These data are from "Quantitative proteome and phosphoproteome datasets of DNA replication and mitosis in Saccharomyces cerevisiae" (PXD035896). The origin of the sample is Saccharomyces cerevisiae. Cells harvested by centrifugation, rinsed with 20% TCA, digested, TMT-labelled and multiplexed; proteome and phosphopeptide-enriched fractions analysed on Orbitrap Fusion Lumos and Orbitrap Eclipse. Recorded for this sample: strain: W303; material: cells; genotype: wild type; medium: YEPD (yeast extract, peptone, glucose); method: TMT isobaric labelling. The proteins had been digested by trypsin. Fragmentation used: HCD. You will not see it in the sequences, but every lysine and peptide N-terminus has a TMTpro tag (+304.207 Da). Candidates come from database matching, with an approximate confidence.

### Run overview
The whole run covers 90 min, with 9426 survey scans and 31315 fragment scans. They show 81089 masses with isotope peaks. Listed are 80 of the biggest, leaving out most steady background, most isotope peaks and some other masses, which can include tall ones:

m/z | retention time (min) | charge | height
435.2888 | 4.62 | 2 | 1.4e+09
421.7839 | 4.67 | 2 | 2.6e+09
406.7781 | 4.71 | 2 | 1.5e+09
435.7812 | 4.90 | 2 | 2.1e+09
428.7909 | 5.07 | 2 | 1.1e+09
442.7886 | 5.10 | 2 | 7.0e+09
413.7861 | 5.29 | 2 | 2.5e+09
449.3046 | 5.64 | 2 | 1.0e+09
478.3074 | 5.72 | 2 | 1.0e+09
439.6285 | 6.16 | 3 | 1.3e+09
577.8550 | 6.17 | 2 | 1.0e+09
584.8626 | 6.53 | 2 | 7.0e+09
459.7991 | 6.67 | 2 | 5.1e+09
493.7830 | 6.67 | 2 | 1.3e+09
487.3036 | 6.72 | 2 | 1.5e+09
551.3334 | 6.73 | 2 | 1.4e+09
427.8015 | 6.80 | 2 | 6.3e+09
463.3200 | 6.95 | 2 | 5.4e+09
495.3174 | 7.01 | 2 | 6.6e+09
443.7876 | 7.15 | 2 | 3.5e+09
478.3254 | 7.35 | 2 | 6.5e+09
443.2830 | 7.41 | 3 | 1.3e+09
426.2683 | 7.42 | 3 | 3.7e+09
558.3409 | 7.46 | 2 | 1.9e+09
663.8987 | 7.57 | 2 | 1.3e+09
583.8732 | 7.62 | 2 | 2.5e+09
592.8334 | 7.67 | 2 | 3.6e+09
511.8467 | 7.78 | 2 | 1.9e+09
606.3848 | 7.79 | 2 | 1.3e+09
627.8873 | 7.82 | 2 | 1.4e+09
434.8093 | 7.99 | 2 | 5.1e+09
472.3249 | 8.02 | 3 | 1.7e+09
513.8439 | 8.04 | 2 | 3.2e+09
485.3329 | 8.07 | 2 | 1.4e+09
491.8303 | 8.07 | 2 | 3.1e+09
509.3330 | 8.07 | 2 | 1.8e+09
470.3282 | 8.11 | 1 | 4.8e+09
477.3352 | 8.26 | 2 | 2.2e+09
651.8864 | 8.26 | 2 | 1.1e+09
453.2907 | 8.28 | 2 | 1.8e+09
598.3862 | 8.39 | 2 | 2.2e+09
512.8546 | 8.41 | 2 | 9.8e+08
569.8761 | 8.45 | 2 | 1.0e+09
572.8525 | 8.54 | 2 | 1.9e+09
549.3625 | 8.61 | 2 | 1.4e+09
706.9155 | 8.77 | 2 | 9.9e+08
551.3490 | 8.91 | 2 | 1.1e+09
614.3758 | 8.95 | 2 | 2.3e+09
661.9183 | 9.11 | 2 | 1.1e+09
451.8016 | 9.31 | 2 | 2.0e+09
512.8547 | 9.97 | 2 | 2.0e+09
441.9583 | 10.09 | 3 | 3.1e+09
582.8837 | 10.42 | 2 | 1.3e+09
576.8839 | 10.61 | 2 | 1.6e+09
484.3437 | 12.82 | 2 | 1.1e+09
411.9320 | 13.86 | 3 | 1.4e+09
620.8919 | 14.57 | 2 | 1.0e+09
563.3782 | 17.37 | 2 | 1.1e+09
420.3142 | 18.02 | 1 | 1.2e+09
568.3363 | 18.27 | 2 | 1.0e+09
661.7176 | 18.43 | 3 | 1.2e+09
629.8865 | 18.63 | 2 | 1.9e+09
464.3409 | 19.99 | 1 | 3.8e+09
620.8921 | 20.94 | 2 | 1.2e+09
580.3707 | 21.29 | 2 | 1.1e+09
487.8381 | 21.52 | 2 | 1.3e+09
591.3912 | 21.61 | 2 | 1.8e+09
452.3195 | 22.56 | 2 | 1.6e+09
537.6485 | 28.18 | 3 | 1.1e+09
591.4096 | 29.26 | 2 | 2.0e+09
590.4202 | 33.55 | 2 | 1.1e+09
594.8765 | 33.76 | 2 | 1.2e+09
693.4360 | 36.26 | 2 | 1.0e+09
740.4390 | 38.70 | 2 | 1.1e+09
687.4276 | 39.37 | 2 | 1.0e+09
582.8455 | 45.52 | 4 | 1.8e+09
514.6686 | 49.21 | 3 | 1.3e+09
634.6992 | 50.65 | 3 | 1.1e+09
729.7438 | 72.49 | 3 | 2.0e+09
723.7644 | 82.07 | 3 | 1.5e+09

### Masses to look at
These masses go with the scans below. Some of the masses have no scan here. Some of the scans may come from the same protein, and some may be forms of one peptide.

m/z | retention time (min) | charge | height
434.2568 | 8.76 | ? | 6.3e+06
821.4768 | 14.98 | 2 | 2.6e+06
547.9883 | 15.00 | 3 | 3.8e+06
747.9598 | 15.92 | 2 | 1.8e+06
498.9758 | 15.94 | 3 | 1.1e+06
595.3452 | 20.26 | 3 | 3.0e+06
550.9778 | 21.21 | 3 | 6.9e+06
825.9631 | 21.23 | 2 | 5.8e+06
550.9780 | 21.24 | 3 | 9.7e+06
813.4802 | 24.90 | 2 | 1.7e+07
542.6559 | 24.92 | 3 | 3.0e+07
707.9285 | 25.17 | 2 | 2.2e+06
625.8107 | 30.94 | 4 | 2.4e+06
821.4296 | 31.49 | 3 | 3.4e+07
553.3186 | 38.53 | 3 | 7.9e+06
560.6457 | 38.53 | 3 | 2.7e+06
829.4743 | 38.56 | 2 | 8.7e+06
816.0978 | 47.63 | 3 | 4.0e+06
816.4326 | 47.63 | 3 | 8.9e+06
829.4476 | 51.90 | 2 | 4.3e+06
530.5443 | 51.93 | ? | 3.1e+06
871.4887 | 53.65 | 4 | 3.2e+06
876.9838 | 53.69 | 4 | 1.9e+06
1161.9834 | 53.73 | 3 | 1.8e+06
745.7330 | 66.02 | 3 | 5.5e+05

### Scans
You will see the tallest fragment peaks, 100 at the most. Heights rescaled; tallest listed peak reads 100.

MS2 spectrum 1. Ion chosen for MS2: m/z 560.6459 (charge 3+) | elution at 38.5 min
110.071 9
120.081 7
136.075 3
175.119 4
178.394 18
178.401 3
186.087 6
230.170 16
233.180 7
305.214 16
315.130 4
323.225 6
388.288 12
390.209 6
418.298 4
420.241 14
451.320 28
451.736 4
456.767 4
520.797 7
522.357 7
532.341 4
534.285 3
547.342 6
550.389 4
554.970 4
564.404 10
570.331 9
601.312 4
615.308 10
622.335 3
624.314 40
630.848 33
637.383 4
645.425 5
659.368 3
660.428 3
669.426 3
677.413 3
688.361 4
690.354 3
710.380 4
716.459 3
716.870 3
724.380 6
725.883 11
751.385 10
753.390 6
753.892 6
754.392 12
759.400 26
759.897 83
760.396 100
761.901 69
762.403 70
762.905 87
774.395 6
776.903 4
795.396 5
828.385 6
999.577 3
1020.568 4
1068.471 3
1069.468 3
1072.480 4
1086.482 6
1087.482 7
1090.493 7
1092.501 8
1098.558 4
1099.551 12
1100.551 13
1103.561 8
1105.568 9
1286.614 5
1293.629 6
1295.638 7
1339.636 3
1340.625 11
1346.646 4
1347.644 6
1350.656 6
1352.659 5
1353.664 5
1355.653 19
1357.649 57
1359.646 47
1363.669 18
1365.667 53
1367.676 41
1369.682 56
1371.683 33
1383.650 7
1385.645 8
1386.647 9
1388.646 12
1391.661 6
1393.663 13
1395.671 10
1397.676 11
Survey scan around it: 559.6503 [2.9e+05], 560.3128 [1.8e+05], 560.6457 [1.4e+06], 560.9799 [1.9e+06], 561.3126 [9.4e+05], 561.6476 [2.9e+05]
Explained peaks: -
Proposed sequence: no reliable match

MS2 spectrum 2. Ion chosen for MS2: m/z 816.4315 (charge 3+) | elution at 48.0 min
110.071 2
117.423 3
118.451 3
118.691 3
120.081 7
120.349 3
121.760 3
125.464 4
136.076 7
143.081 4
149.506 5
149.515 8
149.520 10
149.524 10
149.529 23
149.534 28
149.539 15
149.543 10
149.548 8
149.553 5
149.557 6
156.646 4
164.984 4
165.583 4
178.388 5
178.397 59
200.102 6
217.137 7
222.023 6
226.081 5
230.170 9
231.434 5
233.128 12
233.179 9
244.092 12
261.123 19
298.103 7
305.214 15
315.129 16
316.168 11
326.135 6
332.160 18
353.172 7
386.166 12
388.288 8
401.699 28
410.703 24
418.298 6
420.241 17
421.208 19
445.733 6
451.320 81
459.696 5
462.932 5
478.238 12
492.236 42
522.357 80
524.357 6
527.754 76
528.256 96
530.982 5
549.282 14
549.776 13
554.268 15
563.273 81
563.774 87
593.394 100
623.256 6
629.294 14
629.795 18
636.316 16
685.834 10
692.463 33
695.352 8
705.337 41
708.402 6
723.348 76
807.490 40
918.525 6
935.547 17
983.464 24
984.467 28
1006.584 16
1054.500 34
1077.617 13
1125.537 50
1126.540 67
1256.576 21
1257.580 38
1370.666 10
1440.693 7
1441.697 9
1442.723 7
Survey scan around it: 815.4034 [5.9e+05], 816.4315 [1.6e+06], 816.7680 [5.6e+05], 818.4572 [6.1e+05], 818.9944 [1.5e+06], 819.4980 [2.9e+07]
Explained peaks: y1 at 451.32, y2 at 522.36, y3 at 593.39, y4 at 692.46, y5 at 807.49, y6 at 935.55, y7 at 1006.58, y8 at 1077.62, b1 at 420.24, b2 at 549.28, b3 at 636.32, b4 at 723.35, b6 at 983.46, b7 at 1054.50, b8 at 1125.54, b9 at 1256.58, b11 at 1440.69, y6-NH3 at 918.53, b4-H2O at 705.34, a4 at 695.35, internal AQD at 315.13, internal AML at 316.17, internal PYA at 332.16, internal AAQD at 386.17, imm(Y) at 136.08, tag ion at 305.21, b6 iso1 at 984.47, b8 iso1 at 1126.54, b9 iso1 at 1257.58, b11 iso1 at 1441.70
Proposed sequence: DESSPYAAMLAAQDVAAK picked at isotope +1
Certainty: 99%
From: Small ribosomal subunit protein uS11A (RPS14A, P06367) (or a close relative)

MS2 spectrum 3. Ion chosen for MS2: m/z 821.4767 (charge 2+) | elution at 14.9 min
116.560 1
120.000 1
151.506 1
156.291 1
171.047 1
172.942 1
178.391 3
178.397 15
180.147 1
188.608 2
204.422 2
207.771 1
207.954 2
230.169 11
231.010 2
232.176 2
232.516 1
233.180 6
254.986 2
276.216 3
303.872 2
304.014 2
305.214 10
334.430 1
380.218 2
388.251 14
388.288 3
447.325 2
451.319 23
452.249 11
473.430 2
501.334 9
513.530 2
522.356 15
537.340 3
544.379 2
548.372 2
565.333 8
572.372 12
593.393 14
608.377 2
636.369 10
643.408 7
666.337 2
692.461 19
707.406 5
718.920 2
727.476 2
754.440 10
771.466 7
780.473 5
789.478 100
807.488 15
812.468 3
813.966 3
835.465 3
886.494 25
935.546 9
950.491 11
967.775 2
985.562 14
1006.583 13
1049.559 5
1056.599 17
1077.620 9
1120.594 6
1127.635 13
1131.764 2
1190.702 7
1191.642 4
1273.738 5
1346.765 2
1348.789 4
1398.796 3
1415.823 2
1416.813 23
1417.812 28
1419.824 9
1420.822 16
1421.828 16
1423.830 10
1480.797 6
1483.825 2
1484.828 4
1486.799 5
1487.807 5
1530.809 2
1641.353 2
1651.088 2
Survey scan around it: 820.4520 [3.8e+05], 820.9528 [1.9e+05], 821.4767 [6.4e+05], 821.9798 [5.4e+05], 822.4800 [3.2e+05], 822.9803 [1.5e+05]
Explained peaks: y1 at 451.32, y2 at 522.36, y3 at 593.39, y4 at 692.46, y5 at 807.49, y6 at 935.55, y7 at 1006.58, y8 at 1077.62, y9 at 1190.70, b1 at 452.25, b2 at 565.33, b3 at 636.37, b4 at 707.41, b5 at 835.47, b6 at 950.49, b7 at 1049.56, b8 at 1120.59, b9 at 1191.64, y5-H2O at 789.48, b2-CH4SO at 501.33, b3-CH4SO at 572.37, b4-CH4SO at 643.41, b5-CH4SO at 771.47, b6-CH4SO at 886.49, b7-CH4SO at 985.56, b8-CH4SO at 1056.60, b9-CH4SO at 1127.64, a2 at 537.34, a3 at 608.38, precursor-H2O(2+) at 812.47, tag ion at 305.21
Proposed sequence: M[+15.9949]LAAQDVAAK
Certainty: 99%
From: Small ribosomal subunit protein uS11A (RPS14A, P06367) (or a close relative)

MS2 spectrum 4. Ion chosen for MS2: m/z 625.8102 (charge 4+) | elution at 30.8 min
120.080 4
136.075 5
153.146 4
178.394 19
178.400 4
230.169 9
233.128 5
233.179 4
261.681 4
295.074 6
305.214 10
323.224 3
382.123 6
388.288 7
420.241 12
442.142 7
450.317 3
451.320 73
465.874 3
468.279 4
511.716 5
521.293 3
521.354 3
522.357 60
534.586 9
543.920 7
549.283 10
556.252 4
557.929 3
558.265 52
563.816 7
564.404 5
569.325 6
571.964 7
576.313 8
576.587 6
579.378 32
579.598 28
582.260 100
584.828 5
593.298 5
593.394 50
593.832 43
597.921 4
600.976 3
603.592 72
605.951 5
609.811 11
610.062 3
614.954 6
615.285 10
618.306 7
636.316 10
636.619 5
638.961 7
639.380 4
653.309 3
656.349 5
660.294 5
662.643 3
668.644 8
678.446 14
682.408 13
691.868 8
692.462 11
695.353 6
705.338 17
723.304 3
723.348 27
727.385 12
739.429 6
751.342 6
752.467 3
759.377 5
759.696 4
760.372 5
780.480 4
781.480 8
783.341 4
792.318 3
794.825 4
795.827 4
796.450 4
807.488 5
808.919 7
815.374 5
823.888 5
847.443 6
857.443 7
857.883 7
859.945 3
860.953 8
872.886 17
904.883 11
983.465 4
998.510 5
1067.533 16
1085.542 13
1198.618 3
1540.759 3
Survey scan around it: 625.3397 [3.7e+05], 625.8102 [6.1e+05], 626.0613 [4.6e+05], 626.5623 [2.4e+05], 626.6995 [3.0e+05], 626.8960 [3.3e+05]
Explained peaks: -
Proposed sequence: no confident match

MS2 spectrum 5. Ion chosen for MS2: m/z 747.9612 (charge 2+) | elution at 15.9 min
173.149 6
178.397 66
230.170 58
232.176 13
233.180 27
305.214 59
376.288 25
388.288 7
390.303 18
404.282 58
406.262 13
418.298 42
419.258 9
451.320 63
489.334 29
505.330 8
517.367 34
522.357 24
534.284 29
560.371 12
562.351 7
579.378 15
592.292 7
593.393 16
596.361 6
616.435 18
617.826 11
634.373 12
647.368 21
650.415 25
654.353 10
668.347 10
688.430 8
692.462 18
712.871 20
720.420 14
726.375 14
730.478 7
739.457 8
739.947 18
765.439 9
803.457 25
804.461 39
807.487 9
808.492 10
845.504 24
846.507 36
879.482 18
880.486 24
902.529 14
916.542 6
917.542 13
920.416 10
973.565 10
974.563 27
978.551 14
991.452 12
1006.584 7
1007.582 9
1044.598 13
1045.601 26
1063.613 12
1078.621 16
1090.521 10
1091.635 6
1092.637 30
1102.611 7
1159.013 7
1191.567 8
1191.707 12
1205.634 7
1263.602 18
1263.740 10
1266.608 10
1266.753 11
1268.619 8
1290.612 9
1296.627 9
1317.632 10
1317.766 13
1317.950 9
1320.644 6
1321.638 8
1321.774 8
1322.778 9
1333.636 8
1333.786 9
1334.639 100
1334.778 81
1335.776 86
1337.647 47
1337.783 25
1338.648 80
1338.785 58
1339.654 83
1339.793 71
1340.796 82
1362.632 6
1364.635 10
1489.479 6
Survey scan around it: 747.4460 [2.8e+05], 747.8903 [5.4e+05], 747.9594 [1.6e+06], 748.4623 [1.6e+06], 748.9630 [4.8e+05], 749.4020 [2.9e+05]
Against scan 3, this peptide measures about 147.03 Da lighter. The peaks in common include that scan's y1, y2, y3, y4, y5 and y7. Moved by the same mass: scan 3's b2 to 418.30 (b1 here), b3 to 489.33 (b2 here), b4 to 560.37 (b3 here), b5 to 688.43 (b4 here), b6 to 803.46 (b5 here).
Explained peaks: y1 at 451.32, y2 at 522.36, y3 at 593.39, y4 at 692.46, y5 at 807.49, y7 at 1006.58, b1 at 418.30, b2 at 489.33, b3 at 560.37, b4 at 688.43, b5 at 803.46, b6 at 902.53, b7 at 973.57, b8 at 1044.60, y2-NH3 at 505.33, y6-H2O at 917.54, a1 at 390.30, tag ion at 305.21, y7 iso1 at 1007.58
Proposed sequence: LAAQDVAAK
Certainty: 99%
From: Small ribosomal subunit protein uS11A (RPS14A, P06367) (or a close relative)

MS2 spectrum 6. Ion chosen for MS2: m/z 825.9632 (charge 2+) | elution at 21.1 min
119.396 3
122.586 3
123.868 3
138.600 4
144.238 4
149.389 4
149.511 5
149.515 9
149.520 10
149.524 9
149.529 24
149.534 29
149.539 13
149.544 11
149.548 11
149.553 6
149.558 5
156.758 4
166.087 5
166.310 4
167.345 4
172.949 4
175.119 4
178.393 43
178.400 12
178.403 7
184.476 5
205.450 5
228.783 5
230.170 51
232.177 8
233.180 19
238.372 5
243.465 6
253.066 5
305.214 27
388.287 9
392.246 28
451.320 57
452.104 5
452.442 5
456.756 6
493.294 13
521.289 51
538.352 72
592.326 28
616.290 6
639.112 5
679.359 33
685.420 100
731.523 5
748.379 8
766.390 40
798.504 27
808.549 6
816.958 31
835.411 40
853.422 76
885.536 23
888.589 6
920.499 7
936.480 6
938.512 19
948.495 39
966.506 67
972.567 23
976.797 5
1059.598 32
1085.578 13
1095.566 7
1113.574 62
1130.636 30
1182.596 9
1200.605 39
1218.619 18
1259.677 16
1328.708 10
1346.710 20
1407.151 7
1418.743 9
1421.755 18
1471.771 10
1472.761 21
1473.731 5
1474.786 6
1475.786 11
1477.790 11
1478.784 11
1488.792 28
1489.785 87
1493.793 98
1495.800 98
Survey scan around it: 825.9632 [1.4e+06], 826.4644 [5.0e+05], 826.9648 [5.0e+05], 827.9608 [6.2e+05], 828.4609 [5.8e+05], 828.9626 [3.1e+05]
Explained peaks: y1 at 451.32, y2 at 538.35, y3 at 685.42, y4 at 798.50, y5 at 885.54, y6 at 972.57, y7 at 1059.60, y8 at 1130.64, y9 at 1259.68, b1 at 392.25, b2 at 521.29, b3 at 592.33, b4 at 679.36, b5 at 766.39, b6 at 853.42, b7 at 966.51, b8 at 1113.57, b9 at 1200.61, b5-H2O at 748.38, b6-H2O at 835.41, b7-H2O at 948.50, b8-H2O at 1095.57, b9-H2O at 1182.60, a2 at 493.29, a7 at 938.51, a8 at 1085.58, precursor-H2O(2+) at 816.96, tag ion at 305.21
Proposed sequence: SEASSSIFSK
Certainty: 99%
From: Protein STB3 (STB3, Q12427)

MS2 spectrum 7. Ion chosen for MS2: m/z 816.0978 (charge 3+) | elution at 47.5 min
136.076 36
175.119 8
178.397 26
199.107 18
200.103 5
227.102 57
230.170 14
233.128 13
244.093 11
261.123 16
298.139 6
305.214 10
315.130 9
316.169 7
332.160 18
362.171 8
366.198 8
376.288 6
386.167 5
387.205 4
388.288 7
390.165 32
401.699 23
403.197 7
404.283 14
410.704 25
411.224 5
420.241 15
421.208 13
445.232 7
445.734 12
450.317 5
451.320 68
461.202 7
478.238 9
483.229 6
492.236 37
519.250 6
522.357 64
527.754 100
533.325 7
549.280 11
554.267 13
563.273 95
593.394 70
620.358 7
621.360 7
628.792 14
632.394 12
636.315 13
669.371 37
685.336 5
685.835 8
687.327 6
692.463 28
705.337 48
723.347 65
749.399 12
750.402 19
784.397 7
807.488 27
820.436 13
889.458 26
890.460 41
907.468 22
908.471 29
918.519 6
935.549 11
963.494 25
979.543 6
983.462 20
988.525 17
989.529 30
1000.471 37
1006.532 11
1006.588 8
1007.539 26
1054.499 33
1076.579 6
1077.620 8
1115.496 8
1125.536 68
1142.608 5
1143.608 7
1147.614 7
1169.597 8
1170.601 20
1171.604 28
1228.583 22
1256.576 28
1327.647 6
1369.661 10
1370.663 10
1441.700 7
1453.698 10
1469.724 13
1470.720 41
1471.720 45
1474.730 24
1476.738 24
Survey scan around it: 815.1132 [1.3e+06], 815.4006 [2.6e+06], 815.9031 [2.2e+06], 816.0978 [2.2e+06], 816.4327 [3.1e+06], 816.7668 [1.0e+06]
Relative to scan 5, the neutral mass is about 951.36 Da heavier. The peaks in common include scan 5's y1, y2, y3, y4, y5 and y7. Moved by the same mass: that scan's b1 to 1369.66 (b10 here).
Explained peaks: y1 at 451.32, y2 at 522.36, y3 at 593.39, y4 at 692.46, y5 at 807.49, y6 at 935.55, y7 at 1006.59, y8 at 1077.62, b1 at 420.24, b2 at 549.28, b3 at 636.32, b4 at 723.35, b6 at 983.46, b7 at 1054.50, b8 at 1125.54, b9 at 1256.58, b10 at 1369.66, y6-NH3 at 918.52, b4-H2O at 705.34, a9 at 1228.58, internal AQD at 315.13, internal AML at 316.17, internal PYA at 332.16, internal AAQD at 386.17, internal AAML at 387.21, internal PYAA at 403.20, imm(Y) at 136.08, tag ion at 305.21, b10 iso1 at 1370.66
Proposed sequence: DESSPYAAMLAAQDVAAK
Certainty: 99%
From: Small ribosomal subunit protein uS11A (RPS14A, P06367) (or a close relative)

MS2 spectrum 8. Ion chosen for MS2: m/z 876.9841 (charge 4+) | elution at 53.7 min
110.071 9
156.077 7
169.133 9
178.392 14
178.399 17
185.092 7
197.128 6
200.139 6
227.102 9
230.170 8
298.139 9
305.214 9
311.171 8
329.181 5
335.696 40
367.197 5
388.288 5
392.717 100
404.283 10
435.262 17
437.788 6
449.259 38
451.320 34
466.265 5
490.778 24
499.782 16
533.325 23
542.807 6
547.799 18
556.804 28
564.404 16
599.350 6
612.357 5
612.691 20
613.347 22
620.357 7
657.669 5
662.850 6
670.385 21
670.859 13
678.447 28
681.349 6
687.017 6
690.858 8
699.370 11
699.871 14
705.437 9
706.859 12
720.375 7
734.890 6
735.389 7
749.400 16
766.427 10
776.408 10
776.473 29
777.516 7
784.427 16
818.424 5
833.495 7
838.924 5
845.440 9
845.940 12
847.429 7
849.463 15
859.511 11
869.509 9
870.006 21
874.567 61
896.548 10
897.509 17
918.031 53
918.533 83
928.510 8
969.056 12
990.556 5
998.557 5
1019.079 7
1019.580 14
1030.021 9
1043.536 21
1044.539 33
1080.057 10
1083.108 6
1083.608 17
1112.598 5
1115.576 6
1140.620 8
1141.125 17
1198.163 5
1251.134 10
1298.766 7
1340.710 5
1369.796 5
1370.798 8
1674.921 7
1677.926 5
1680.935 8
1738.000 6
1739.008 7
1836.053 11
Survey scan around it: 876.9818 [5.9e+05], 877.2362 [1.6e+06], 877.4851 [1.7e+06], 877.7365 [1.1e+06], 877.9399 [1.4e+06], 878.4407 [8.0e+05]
Explained peaks: -
Proposed sequence: no reliable match

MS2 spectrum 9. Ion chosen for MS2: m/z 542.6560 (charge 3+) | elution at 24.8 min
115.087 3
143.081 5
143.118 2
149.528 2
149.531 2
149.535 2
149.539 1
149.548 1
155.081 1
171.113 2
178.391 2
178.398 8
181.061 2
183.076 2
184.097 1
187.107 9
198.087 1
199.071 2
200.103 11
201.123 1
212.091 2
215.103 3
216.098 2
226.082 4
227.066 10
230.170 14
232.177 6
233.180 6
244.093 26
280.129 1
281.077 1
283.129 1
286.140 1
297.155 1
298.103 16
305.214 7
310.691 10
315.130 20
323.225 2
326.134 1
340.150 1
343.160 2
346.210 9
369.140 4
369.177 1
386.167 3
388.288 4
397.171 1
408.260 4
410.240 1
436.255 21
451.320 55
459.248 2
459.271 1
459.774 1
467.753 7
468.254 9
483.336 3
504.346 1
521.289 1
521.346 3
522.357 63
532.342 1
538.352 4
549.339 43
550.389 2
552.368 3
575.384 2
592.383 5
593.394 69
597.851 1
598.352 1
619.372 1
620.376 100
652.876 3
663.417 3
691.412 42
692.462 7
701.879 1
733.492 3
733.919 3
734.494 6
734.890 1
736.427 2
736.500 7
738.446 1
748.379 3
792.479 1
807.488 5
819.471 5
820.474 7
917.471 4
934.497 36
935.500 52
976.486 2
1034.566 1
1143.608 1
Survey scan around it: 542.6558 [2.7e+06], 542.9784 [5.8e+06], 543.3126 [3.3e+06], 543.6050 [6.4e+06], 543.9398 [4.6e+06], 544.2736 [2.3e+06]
Relative to scan 3, the neutral mass is about 15.99 Da lighter. Recurring here: scan 3's y1, y2, y3, y4 and y5. Moved by the same mass: scan 3's b1 to 436.26, b2 to 549.34, b3 to 620.38, b4 to 691.41, b5 to 819.47.
Explained peaks: y1 at 451.32, y2 at 522.36, y3 at 593.39, y4 at 692.46, y5 at 807.49, b1 at 436.26, b2 at 549.34, b3 at 620.38, b4 at 691.41, b5 at 819.47, b6 at 934.50, y2-H2O at 504.35, y3-H2O at 575.38, y6-H2O(2+) at 459.27, b6-NH3 at 917.47, a1 at 408.26, a2 at 521.35, a3 at 592.38, a4 at 663.42, internal AA-CO at 115.09, internal AA at 143.08, internal VA-CO at 143.12, internal VA at 171.11, internal DV-CO at 187.11, internal AQ at 200.10, internal DV at 215.10, internal QD-CO at 216.10, internal QD at 244.09, internal DVA at 286.14, internal AQD at 315.13, internal QDV at 343.16, internal AAQD at 386.17, tag ion at 305.21, y6-H2O(2+) iso1 at 459.77
Proposed sequence: MLAAQDVAAK
Certainty: 99%
From: Small ribosomal subunit protein uS11A (RPS14A, P06367) (or a close relative)

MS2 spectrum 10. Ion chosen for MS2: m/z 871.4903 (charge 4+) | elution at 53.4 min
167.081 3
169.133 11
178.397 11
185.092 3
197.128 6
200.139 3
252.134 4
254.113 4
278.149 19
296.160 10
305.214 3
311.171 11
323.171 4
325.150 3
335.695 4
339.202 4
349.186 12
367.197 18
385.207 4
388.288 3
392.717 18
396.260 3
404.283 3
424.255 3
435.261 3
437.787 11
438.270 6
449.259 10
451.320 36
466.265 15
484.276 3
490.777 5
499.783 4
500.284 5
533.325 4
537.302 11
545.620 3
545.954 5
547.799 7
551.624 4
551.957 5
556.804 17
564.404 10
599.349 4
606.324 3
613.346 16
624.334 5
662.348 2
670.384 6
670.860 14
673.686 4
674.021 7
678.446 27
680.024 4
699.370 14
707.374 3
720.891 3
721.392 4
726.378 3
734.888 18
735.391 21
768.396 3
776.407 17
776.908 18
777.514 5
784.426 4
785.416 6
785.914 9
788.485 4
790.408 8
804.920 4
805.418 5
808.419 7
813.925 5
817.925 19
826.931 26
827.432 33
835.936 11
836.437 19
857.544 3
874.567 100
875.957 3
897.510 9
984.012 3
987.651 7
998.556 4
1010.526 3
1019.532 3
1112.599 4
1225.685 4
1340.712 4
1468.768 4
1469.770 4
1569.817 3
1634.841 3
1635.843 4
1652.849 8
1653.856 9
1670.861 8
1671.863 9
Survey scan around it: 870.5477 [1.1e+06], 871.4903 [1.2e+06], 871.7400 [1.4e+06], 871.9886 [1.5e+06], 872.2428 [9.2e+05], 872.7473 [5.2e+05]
Explained peaks: y1 at 451.32, y2 at 564.40, y3 at 678.45, y4 at 777.51, y5 at 874.57, y5(2+) at 437.79, y6 at 987.65, b1 at 404.28, b2 at 533.33, b3 at 670.38, b3(2+) at 335.70, b4 at 784.43, b4(2+) at 392.72, b5 at 897.51, b5(2+) at 449.26, b6 at 998.56, b6(2+) at 499.78, b7 at 1112.60, b7(2+) at 556.80, b8 at 1225.69, b8(2+) at 613.35, b9 at 1340.71, b9(2+) at 670.86, b10(2+) at 699.37, b11 at 1468.77, b11(2+) at 734.89, b12 at 1569.82, b12(2+) at 785.42, b13 at 1670.86, b13(2+) at 835.94, y5-NH3 at 857.54, b6-H2O(2+) at 490.78, b7-H2O(2+) at 547.80, b9-NH3(2+) at 662.35, b11-NH3(2+) at 726.38, b12-H2O(2+) at 776.41, b13-H2O at 1652.85, b13-H2O(2+) at 826.93, b14-NH3(2+) at 875.96, b17-NH3(2+) at 1010.53, internal PV-CO at 169.13, internal PV at 197.13, internal TPP-H2O at 278.15, internal TPP at 296.16, internal PVN at 311.17, internal PPTA at 367.20, internal IPVN at 424.26, internal PPTAV at 466.27, internal PPTAVA at 537.30, tag ion at 305.21, b6(2+) iso1 at 500.28, b11(2+) iso1 at 735.39, b12-H2O(2+) iso1 at 776.91, b12(2+) iso1 at 785.91, b13-H2O(2+) iso1 at 827.43, b13(2+) iso1 at 836.44, b11 iso1 at 1469.77, b13-H2O iso1 at 1653.86, b13 iso1 at 1671.86
Proposed sequence: VEHNITNIDGATTPPTAVASTTIPVNIK
Certainty: 99%
From: Protein STB3 (STB3, Q12427)

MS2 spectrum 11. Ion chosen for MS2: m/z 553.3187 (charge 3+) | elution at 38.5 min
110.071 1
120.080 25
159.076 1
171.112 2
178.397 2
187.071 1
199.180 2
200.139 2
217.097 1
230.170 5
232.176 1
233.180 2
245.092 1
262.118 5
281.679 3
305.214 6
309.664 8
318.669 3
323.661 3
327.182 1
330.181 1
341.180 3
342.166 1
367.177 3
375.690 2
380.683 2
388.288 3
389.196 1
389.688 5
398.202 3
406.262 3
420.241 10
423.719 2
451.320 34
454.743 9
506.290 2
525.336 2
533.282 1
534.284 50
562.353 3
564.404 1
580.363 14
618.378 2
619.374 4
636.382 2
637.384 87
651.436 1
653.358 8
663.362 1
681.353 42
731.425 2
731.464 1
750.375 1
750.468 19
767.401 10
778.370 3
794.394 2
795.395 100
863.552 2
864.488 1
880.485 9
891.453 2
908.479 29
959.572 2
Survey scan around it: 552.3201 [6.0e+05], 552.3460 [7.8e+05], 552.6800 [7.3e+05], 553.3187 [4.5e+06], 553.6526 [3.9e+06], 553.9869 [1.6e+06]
Explained peaks: y1 at 451.32, y2 at 580.36, y3 at 637.38, y4 at 750.47, y5 at 863.55, b1 at 420.24, b2 at 534.28, b3 at 681.35, b4 at 795.40, b5 at 908.48, y2-H2O at 562.35, y2-H2O(2+) at 281.68, y3-H2O at 619.37, b4-NH3 at 778.37, b5-NH3 at 891.45, a2 at 506.29, a3 at 653.36, a4 at 767.40, a5 at 880.49, internal GE-CO at 159.08, internal LG at 171.11, internal GE at 187.07, internal NF at 262.12, imm(F) at 120.08, tag ion at 305.21
Proposed sequence: DNFNLLGEK
Certainty: 99%
From: Pyruvate carboxylase 1 (PYC1, P11154)

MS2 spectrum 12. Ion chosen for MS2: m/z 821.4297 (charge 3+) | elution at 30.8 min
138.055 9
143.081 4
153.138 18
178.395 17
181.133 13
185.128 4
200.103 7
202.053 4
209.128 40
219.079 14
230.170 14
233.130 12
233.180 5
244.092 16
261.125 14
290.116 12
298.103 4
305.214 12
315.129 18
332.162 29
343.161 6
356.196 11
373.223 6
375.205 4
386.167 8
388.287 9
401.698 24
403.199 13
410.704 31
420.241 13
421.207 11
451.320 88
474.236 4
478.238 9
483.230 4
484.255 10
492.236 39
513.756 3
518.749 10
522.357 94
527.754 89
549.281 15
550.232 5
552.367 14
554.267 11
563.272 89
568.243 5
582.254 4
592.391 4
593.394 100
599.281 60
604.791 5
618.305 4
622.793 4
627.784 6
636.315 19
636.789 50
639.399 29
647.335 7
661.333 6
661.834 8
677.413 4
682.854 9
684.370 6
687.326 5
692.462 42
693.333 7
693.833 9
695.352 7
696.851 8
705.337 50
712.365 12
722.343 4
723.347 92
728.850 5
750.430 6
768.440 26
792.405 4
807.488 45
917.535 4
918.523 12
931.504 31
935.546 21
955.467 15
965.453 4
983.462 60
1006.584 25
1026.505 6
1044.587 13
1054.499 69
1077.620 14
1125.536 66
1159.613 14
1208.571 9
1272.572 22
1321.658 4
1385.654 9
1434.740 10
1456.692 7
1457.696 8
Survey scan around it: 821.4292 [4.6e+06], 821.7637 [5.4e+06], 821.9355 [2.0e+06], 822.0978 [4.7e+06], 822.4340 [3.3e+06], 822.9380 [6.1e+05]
Against scan 7, this peptide measures about 16.00 Da heavier. The peaks in common include that scan's y1, y2, y3, y4, y5, y6, y7 and y8. Shifted by that mass: scan 7's b9 to 1272.57, b10 to 1385.65.
Explained peaks: y1 at 451.32, y2 at 522.36, y3 at 593.39, y4 at 692.46, y5 at 807.49, y6 at 935.55, y7 at 1006.58, y8 at 1077.62, b1 at 420.24, b2 at 549.28, b3 at 636.32, b4 at 723.35, b6 at 983.46, b7 at 1054.50, b8 at 1125.54, b9 at 1272.57, b10 at 1385.65, b11 at 1456.69, y6-H2O at 917.54, y6-NH3 at 918.52, b3-H2O at 618.31, b4-H2O at 705.34, b6-H2O at 965.45, b9-CH4SO at 1208.57, b10-CH4SO at 1321.66, a4 at 695.35, a6 at 955.47, a7 at 1026.51, internal AA at 143.08, internal LA at 185.13, internal AQ at 200.10, internal AM[+15.9949] at 219.08, internal PY-CO at 233.13, internal QD at 244.09, internal PY at 261.13, internal AAM[+15.9949] at 290.12, internal AQD at 315.13, internal PYA at 332.16, internal QDV at 343.16, internal AAQD at 386.17, internal PYAA at 403.20, internal PYAAM[+15.9949] at 550.23, tag ion at 305.21, b11 iso1 at 1457.70
Proposed sequence: DESSPYAAM[+15.9949]LAAQDVAAK
Certainty: 99%
From: Small ribosomal subunit protein uS11A (RPS14A, P06367) (or a close relative)

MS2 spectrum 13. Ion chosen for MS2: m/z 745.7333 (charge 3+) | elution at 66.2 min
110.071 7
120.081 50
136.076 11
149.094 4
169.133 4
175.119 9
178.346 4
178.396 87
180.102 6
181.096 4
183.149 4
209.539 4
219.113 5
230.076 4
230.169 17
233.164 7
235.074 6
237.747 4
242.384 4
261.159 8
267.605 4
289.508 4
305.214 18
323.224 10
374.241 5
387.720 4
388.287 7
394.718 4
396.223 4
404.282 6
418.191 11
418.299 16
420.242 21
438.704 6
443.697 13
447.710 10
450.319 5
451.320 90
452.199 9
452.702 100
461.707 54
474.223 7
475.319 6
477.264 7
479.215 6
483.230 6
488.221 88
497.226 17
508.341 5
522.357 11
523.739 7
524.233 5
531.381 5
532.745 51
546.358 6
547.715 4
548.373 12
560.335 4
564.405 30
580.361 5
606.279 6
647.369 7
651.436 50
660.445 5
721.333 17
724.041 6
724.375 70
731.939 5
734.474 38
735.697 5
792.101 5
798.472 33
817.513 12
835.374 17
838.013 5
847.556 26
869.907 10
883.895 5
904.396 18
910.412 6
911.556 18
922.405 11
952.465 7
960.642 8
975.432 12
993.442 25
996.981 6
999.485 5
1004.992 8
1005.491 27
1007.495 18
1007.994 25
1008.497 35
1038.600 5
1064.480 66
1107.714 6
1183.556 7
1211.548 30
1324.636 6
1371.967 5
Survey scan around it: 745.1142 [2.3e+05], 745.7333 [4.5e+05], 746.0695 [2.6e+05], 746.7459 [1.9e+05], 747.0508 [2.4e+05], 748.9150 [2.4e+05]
Explained peaks: y1 at 451.32, y2 at 564.41, y3 at 651.44, y4 at 798.47, y5 at 911.56, b1 at 420.24, b2 at 477.26, b4 at 721.33, b5 at 835.37, b6 at 922.41, b7 at 993.44, b8 at 1064.48, b9 at 1211.55, b10 at 1324.64, y4-CH4SO at 734.47, y5-CH4SO at 847.56, y6-CH4SO at 960.64, y7-CH4SO at 1107.71, b6-H2O at 904.40, b7-H2O at 975.43, a9 at 1183.56, internal FLL at 374.24, imm(F) at 120.08, tag ion at 305.21
Proposed sequence: N[+0.9840]GEDNSAAFLLM[+15.9949]SLK
Certainty: 99%
From: Protein STB3 (STB3, Q12427)

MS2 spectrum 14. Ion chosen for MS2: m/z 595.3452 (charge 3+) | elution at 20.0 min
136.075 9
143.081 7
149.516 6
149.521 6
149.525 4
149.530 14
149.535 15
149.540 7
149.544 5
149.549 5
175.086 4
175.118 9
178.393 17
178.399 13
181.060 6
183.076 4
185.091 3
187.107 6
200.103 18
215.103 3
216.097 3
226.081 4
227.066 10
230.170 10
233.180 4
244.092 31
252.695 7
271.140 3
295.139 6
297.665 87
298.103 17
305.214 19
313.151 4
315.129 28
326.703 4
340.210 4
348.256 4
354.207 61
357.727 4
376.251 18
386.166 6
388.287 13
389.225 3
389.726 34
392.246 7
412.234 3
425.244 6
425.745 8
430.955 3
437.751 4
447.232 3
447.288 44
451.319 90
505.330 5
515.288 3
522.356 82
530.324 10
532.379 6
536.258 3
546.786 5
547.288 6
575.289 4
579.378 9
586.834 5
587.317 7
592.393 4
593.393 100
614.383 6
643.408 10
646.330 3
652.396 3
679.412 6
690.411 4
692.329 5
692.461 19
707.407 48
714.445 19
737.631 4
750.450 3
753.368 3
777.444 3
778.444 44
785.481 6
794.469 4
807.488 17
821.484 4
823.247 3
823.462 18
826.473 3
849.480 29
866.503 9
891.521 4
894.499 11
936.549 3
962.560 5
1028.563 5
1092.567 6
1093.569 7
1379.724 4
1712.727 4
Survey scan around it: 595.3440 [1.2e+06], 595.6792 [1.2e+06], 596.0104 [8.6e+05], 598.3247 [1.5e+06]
Against scan 3, this peptide measures about 142.07 Da heavier. Shared peaks include that scan's y1, y2, y3, y4 and y5. Shifted by that mass: that scan's b2 to 707.41 (b4 here), b3 to 778.44 (b5 here), b4 to 849.48 (b6 here), b6 to 1092.57 (b8 here).
Explained peaks: y1 at 451.32, y2 at 522.36, y3 at 593.39, y4 at 692.46, y5 at 807.49, b1 at 376.25, b2 at 447.29, b4 at 707.41, b5 at 778.44, b6 at 849.48, b8 at 1092.57, y2-NH3 at 505.33, b3-CH4SO at 530.32, b4-CH4SO at 643.41, b5-CH4SO at 714.45, b6-CH4SO at 785.48, b8-CH4SO at 1028.56, a1 at 348.26, a4 at 679.41, a5 at 750.45, a6 at 821.48, internal AAQ at 271.14, internal AQD at 315.13, internal AAQD at 386.17, tag ion at 305.21, b8 iso1 at 1093.57
Proposed sequence: AAM[+15.9949]LAAQDVAAK
Certainty: 99%
From: Small ribosomal subunit protein uS11A (RPS14A, P06367) (or a close relative)

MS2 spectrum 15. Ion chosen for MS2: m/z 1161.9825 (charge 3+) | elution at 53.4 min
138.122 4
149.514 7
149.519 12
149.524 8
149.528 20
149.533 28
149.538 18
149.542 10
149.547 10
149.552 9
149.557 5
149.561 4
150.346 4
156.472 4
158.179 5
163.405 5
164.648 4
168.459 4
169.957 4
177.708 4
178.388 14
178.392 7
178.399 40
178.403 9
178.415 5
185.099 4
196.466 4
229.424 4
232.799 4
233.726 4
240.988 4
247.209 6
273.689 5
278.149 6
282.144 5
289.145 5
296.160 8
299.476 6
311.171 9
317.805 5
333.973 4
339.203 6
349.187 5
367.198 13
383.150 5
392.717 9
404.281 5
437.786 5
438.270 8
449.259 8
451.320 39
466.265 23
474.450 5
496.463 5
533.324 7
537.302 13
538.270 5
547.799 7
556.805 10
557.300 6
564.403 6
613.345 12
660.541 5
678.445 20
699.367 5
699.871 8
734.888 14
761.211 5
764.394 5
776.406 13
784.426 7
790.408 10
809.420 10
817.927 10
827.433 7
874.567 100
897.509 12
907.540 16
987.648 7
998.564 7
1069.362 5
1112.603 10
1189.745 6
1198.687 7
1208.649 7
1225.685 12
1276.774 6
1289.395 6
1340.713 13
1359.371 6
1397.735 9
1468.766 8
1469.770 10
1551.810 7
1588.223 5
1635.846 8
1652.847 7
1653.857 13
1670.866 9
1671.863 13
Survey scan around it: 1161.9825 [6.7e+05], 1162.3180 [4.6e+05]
Explained peaks: y1 at 451.32, y2 at 564.40, y3 at 678.45, y5 at 874.57, y5(2+) at 437.79, y6 at 987.65, y8 at 1189.75, y9 at 1276.77, b1 at 404.28, b2 at 533.32, b4 at 784.43, b4(2+) at 392.72, b5 at 897.51, b5(2+) at 449.26, b6 at 998.56, b7 at 1112.60, b7(2+) at 556.81, b8 at 1225.69, b8(2+) at 613.35, b9 at 1340.71, b10 at 1397.74, b10(2+) at 699.37, b11 at 1468.77, b11(2+) at 734.89, b13 at 1670.87, b7-H2O(2+) at 547.80, b8-NH3 at 1208.65, b12-H2O at 1551.81, b12-H2O(2+) at 776.41, b13-H2O at 1652.85, internal TPP-H2O at 278.15, internal TPP at 296.16, internal PVN at 311.17, internal PPTA at 367.20, internal PPTAV at 466.27, internal PPTAVA at 537.30, b10(2+) iso1 at 699.87, b11 iso1 at 1469.77, b13-H2O iso1 at 1653.86, b13 iso1 at 1671.86
Proposed sequence: VEHNITNIDGATTPPTAVASTTIPVNIK picked at isotope +1
Certainty: 99%
From: Protein STB3 (STB3, Q12427)

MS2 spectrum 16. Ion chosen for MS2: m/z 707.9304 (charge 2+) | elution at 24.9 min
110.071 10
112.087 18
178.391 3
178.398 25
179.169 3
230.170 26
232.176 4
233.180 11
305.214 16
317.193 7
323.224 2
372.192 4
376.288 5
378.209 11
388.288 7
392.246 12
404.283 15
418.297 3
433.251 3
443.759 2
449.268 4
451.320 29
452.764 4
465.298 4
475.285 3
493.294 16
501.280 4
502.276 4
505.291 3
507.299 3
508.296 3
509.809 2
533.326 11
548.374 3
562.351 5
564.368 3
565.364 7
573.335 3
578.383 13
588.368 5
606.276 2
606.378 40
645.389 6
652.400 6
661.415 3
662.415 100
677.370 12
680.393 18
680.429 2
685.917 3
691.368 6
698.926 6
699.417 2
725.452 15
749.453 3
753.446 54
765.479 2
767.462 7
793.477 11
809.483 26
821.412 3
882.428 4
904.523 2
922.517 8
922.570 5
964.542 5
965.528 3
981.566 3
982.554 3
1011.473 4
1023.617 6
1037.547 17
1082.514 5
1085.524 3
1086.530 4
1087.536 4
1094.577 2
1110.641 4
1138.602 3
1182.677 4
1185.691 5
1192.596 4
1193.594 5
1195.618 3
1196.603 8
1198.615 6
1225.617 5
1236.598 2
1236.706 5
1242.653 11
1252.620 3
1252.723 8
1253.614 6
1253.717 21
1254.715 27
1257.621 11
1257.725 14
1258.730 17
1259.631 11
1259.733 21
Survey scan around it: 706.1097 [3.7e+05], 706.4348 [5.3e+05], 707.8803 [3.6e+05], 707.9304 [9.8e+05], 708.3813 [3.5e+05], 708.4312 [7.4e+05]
Explained peaks: y1 at 451.32, y2 at 565.36, y3 at 662.42, y4 at 809.48, y5 at 922.57, y6 at 1023.62, b1 at 392.25, b2 at 493.29, b3 at 606.38, b4 at 753.45, b6 at 964.54, y3-NH3 at 645.39, b2-H2O at 475.29, b3-H2O at 588.37, a2 at 465.30, a3 at 578.38, a4 at 725.45, precursor-H2O(2+) at 698.93, precursor-NH3(2+) at 699.42, tag ion at 305.21
Proposed sequence: STLFPNK
Certainty: 99%
From: Protein STB3 (STB3, Q12427) (or a close relative)

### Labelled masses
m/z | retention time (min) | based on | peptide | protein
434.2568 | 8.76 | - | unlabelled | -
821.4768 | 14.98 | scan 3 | M[+15.9949]LAAQDVAAK | RPS14A (or a close relative)
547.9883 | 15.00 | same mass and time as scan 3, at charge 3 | M[+15.9949]LAAQDVAAK | RPS14A (or a close relative)
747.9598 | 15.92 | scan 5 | LAAQDVAAK | RPS14A (or a close relative)
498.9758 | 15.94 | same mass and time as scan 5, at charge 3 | LAAQDVAAK | RPS14A (or a close relative)
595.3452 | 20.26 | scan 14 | AAM[+15.9949]LAAQDVAAK | RPS14A (or a close relative)
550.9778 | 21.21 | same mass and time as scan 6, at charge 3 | SEASSSIFSK | STB3
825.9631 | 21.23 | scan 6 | SEASSSIFSK | STB3
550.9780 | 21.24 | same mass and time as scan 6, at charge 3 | SEASSSIFSK | STB3
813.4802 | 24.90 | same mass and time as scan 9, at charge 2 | MLAAQDVAAK | RPS14A (or a close relative)
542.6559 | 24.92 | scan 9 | MLAAQDVAAK | RPS14A (or a close relative)
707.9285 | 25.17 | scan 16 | STLFPNK | STB3 (or a close relative)
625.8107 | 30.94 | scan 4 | unlabelled | -
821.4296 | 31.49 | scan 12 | DESSPYAAM[+15.9949]LAAQDVAAK | RPS14A (or a close relative)
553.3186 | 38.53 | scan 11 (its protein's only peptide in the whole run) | DNFNLLGEK | PYC1 (rests on one peptide)
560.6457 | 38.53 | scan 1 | unlabelled | -
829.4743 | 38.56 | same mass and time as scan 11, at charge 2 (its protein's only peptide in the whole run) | DNFNLLGEK | PYC1 (rests on one peptide)
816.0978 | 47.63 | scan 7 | DESSPYAAMLAAQDVAAK | RPS14A (or a close relative)
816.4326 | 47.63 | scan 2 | DESSPYAAMLAAQDVAAK picked at isotope +1 | RPS14A (or a close relative)
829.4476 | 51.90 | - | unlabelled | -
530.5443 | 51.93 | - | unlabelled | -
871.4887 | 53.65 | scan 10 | VEHNITNIDGATTPPTAVASTTIPVNIK | STB3
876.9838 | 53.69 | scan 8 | unlabelled | -
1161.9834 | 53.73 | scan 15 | VEHNITNIDGATTPPTAVASTTIPVNIK picked at isotope +1 | STB3
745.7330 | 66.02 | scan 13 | N[+0.9840]GEDNSAAFLLM[+15.9949]SLK | STB3

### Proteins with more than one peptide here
- Scans 2, 3, 5, 7, 9, 12 and 14: 4 peptides of Small ribosomal subunit protein uS11A (RPS14A, P06367). These scans cover residues 53-70 of its 137 residues. Each could also come from a close relative.
- Scans 6, 10, 13, 15 and 16: 4 peptides of Protein STB3 (STB3, Q12427). These scans cover residues 18-27, 163-190, 357-363 and 498-512 of its 513 residues. 1 of the peptides could also come from a close relative.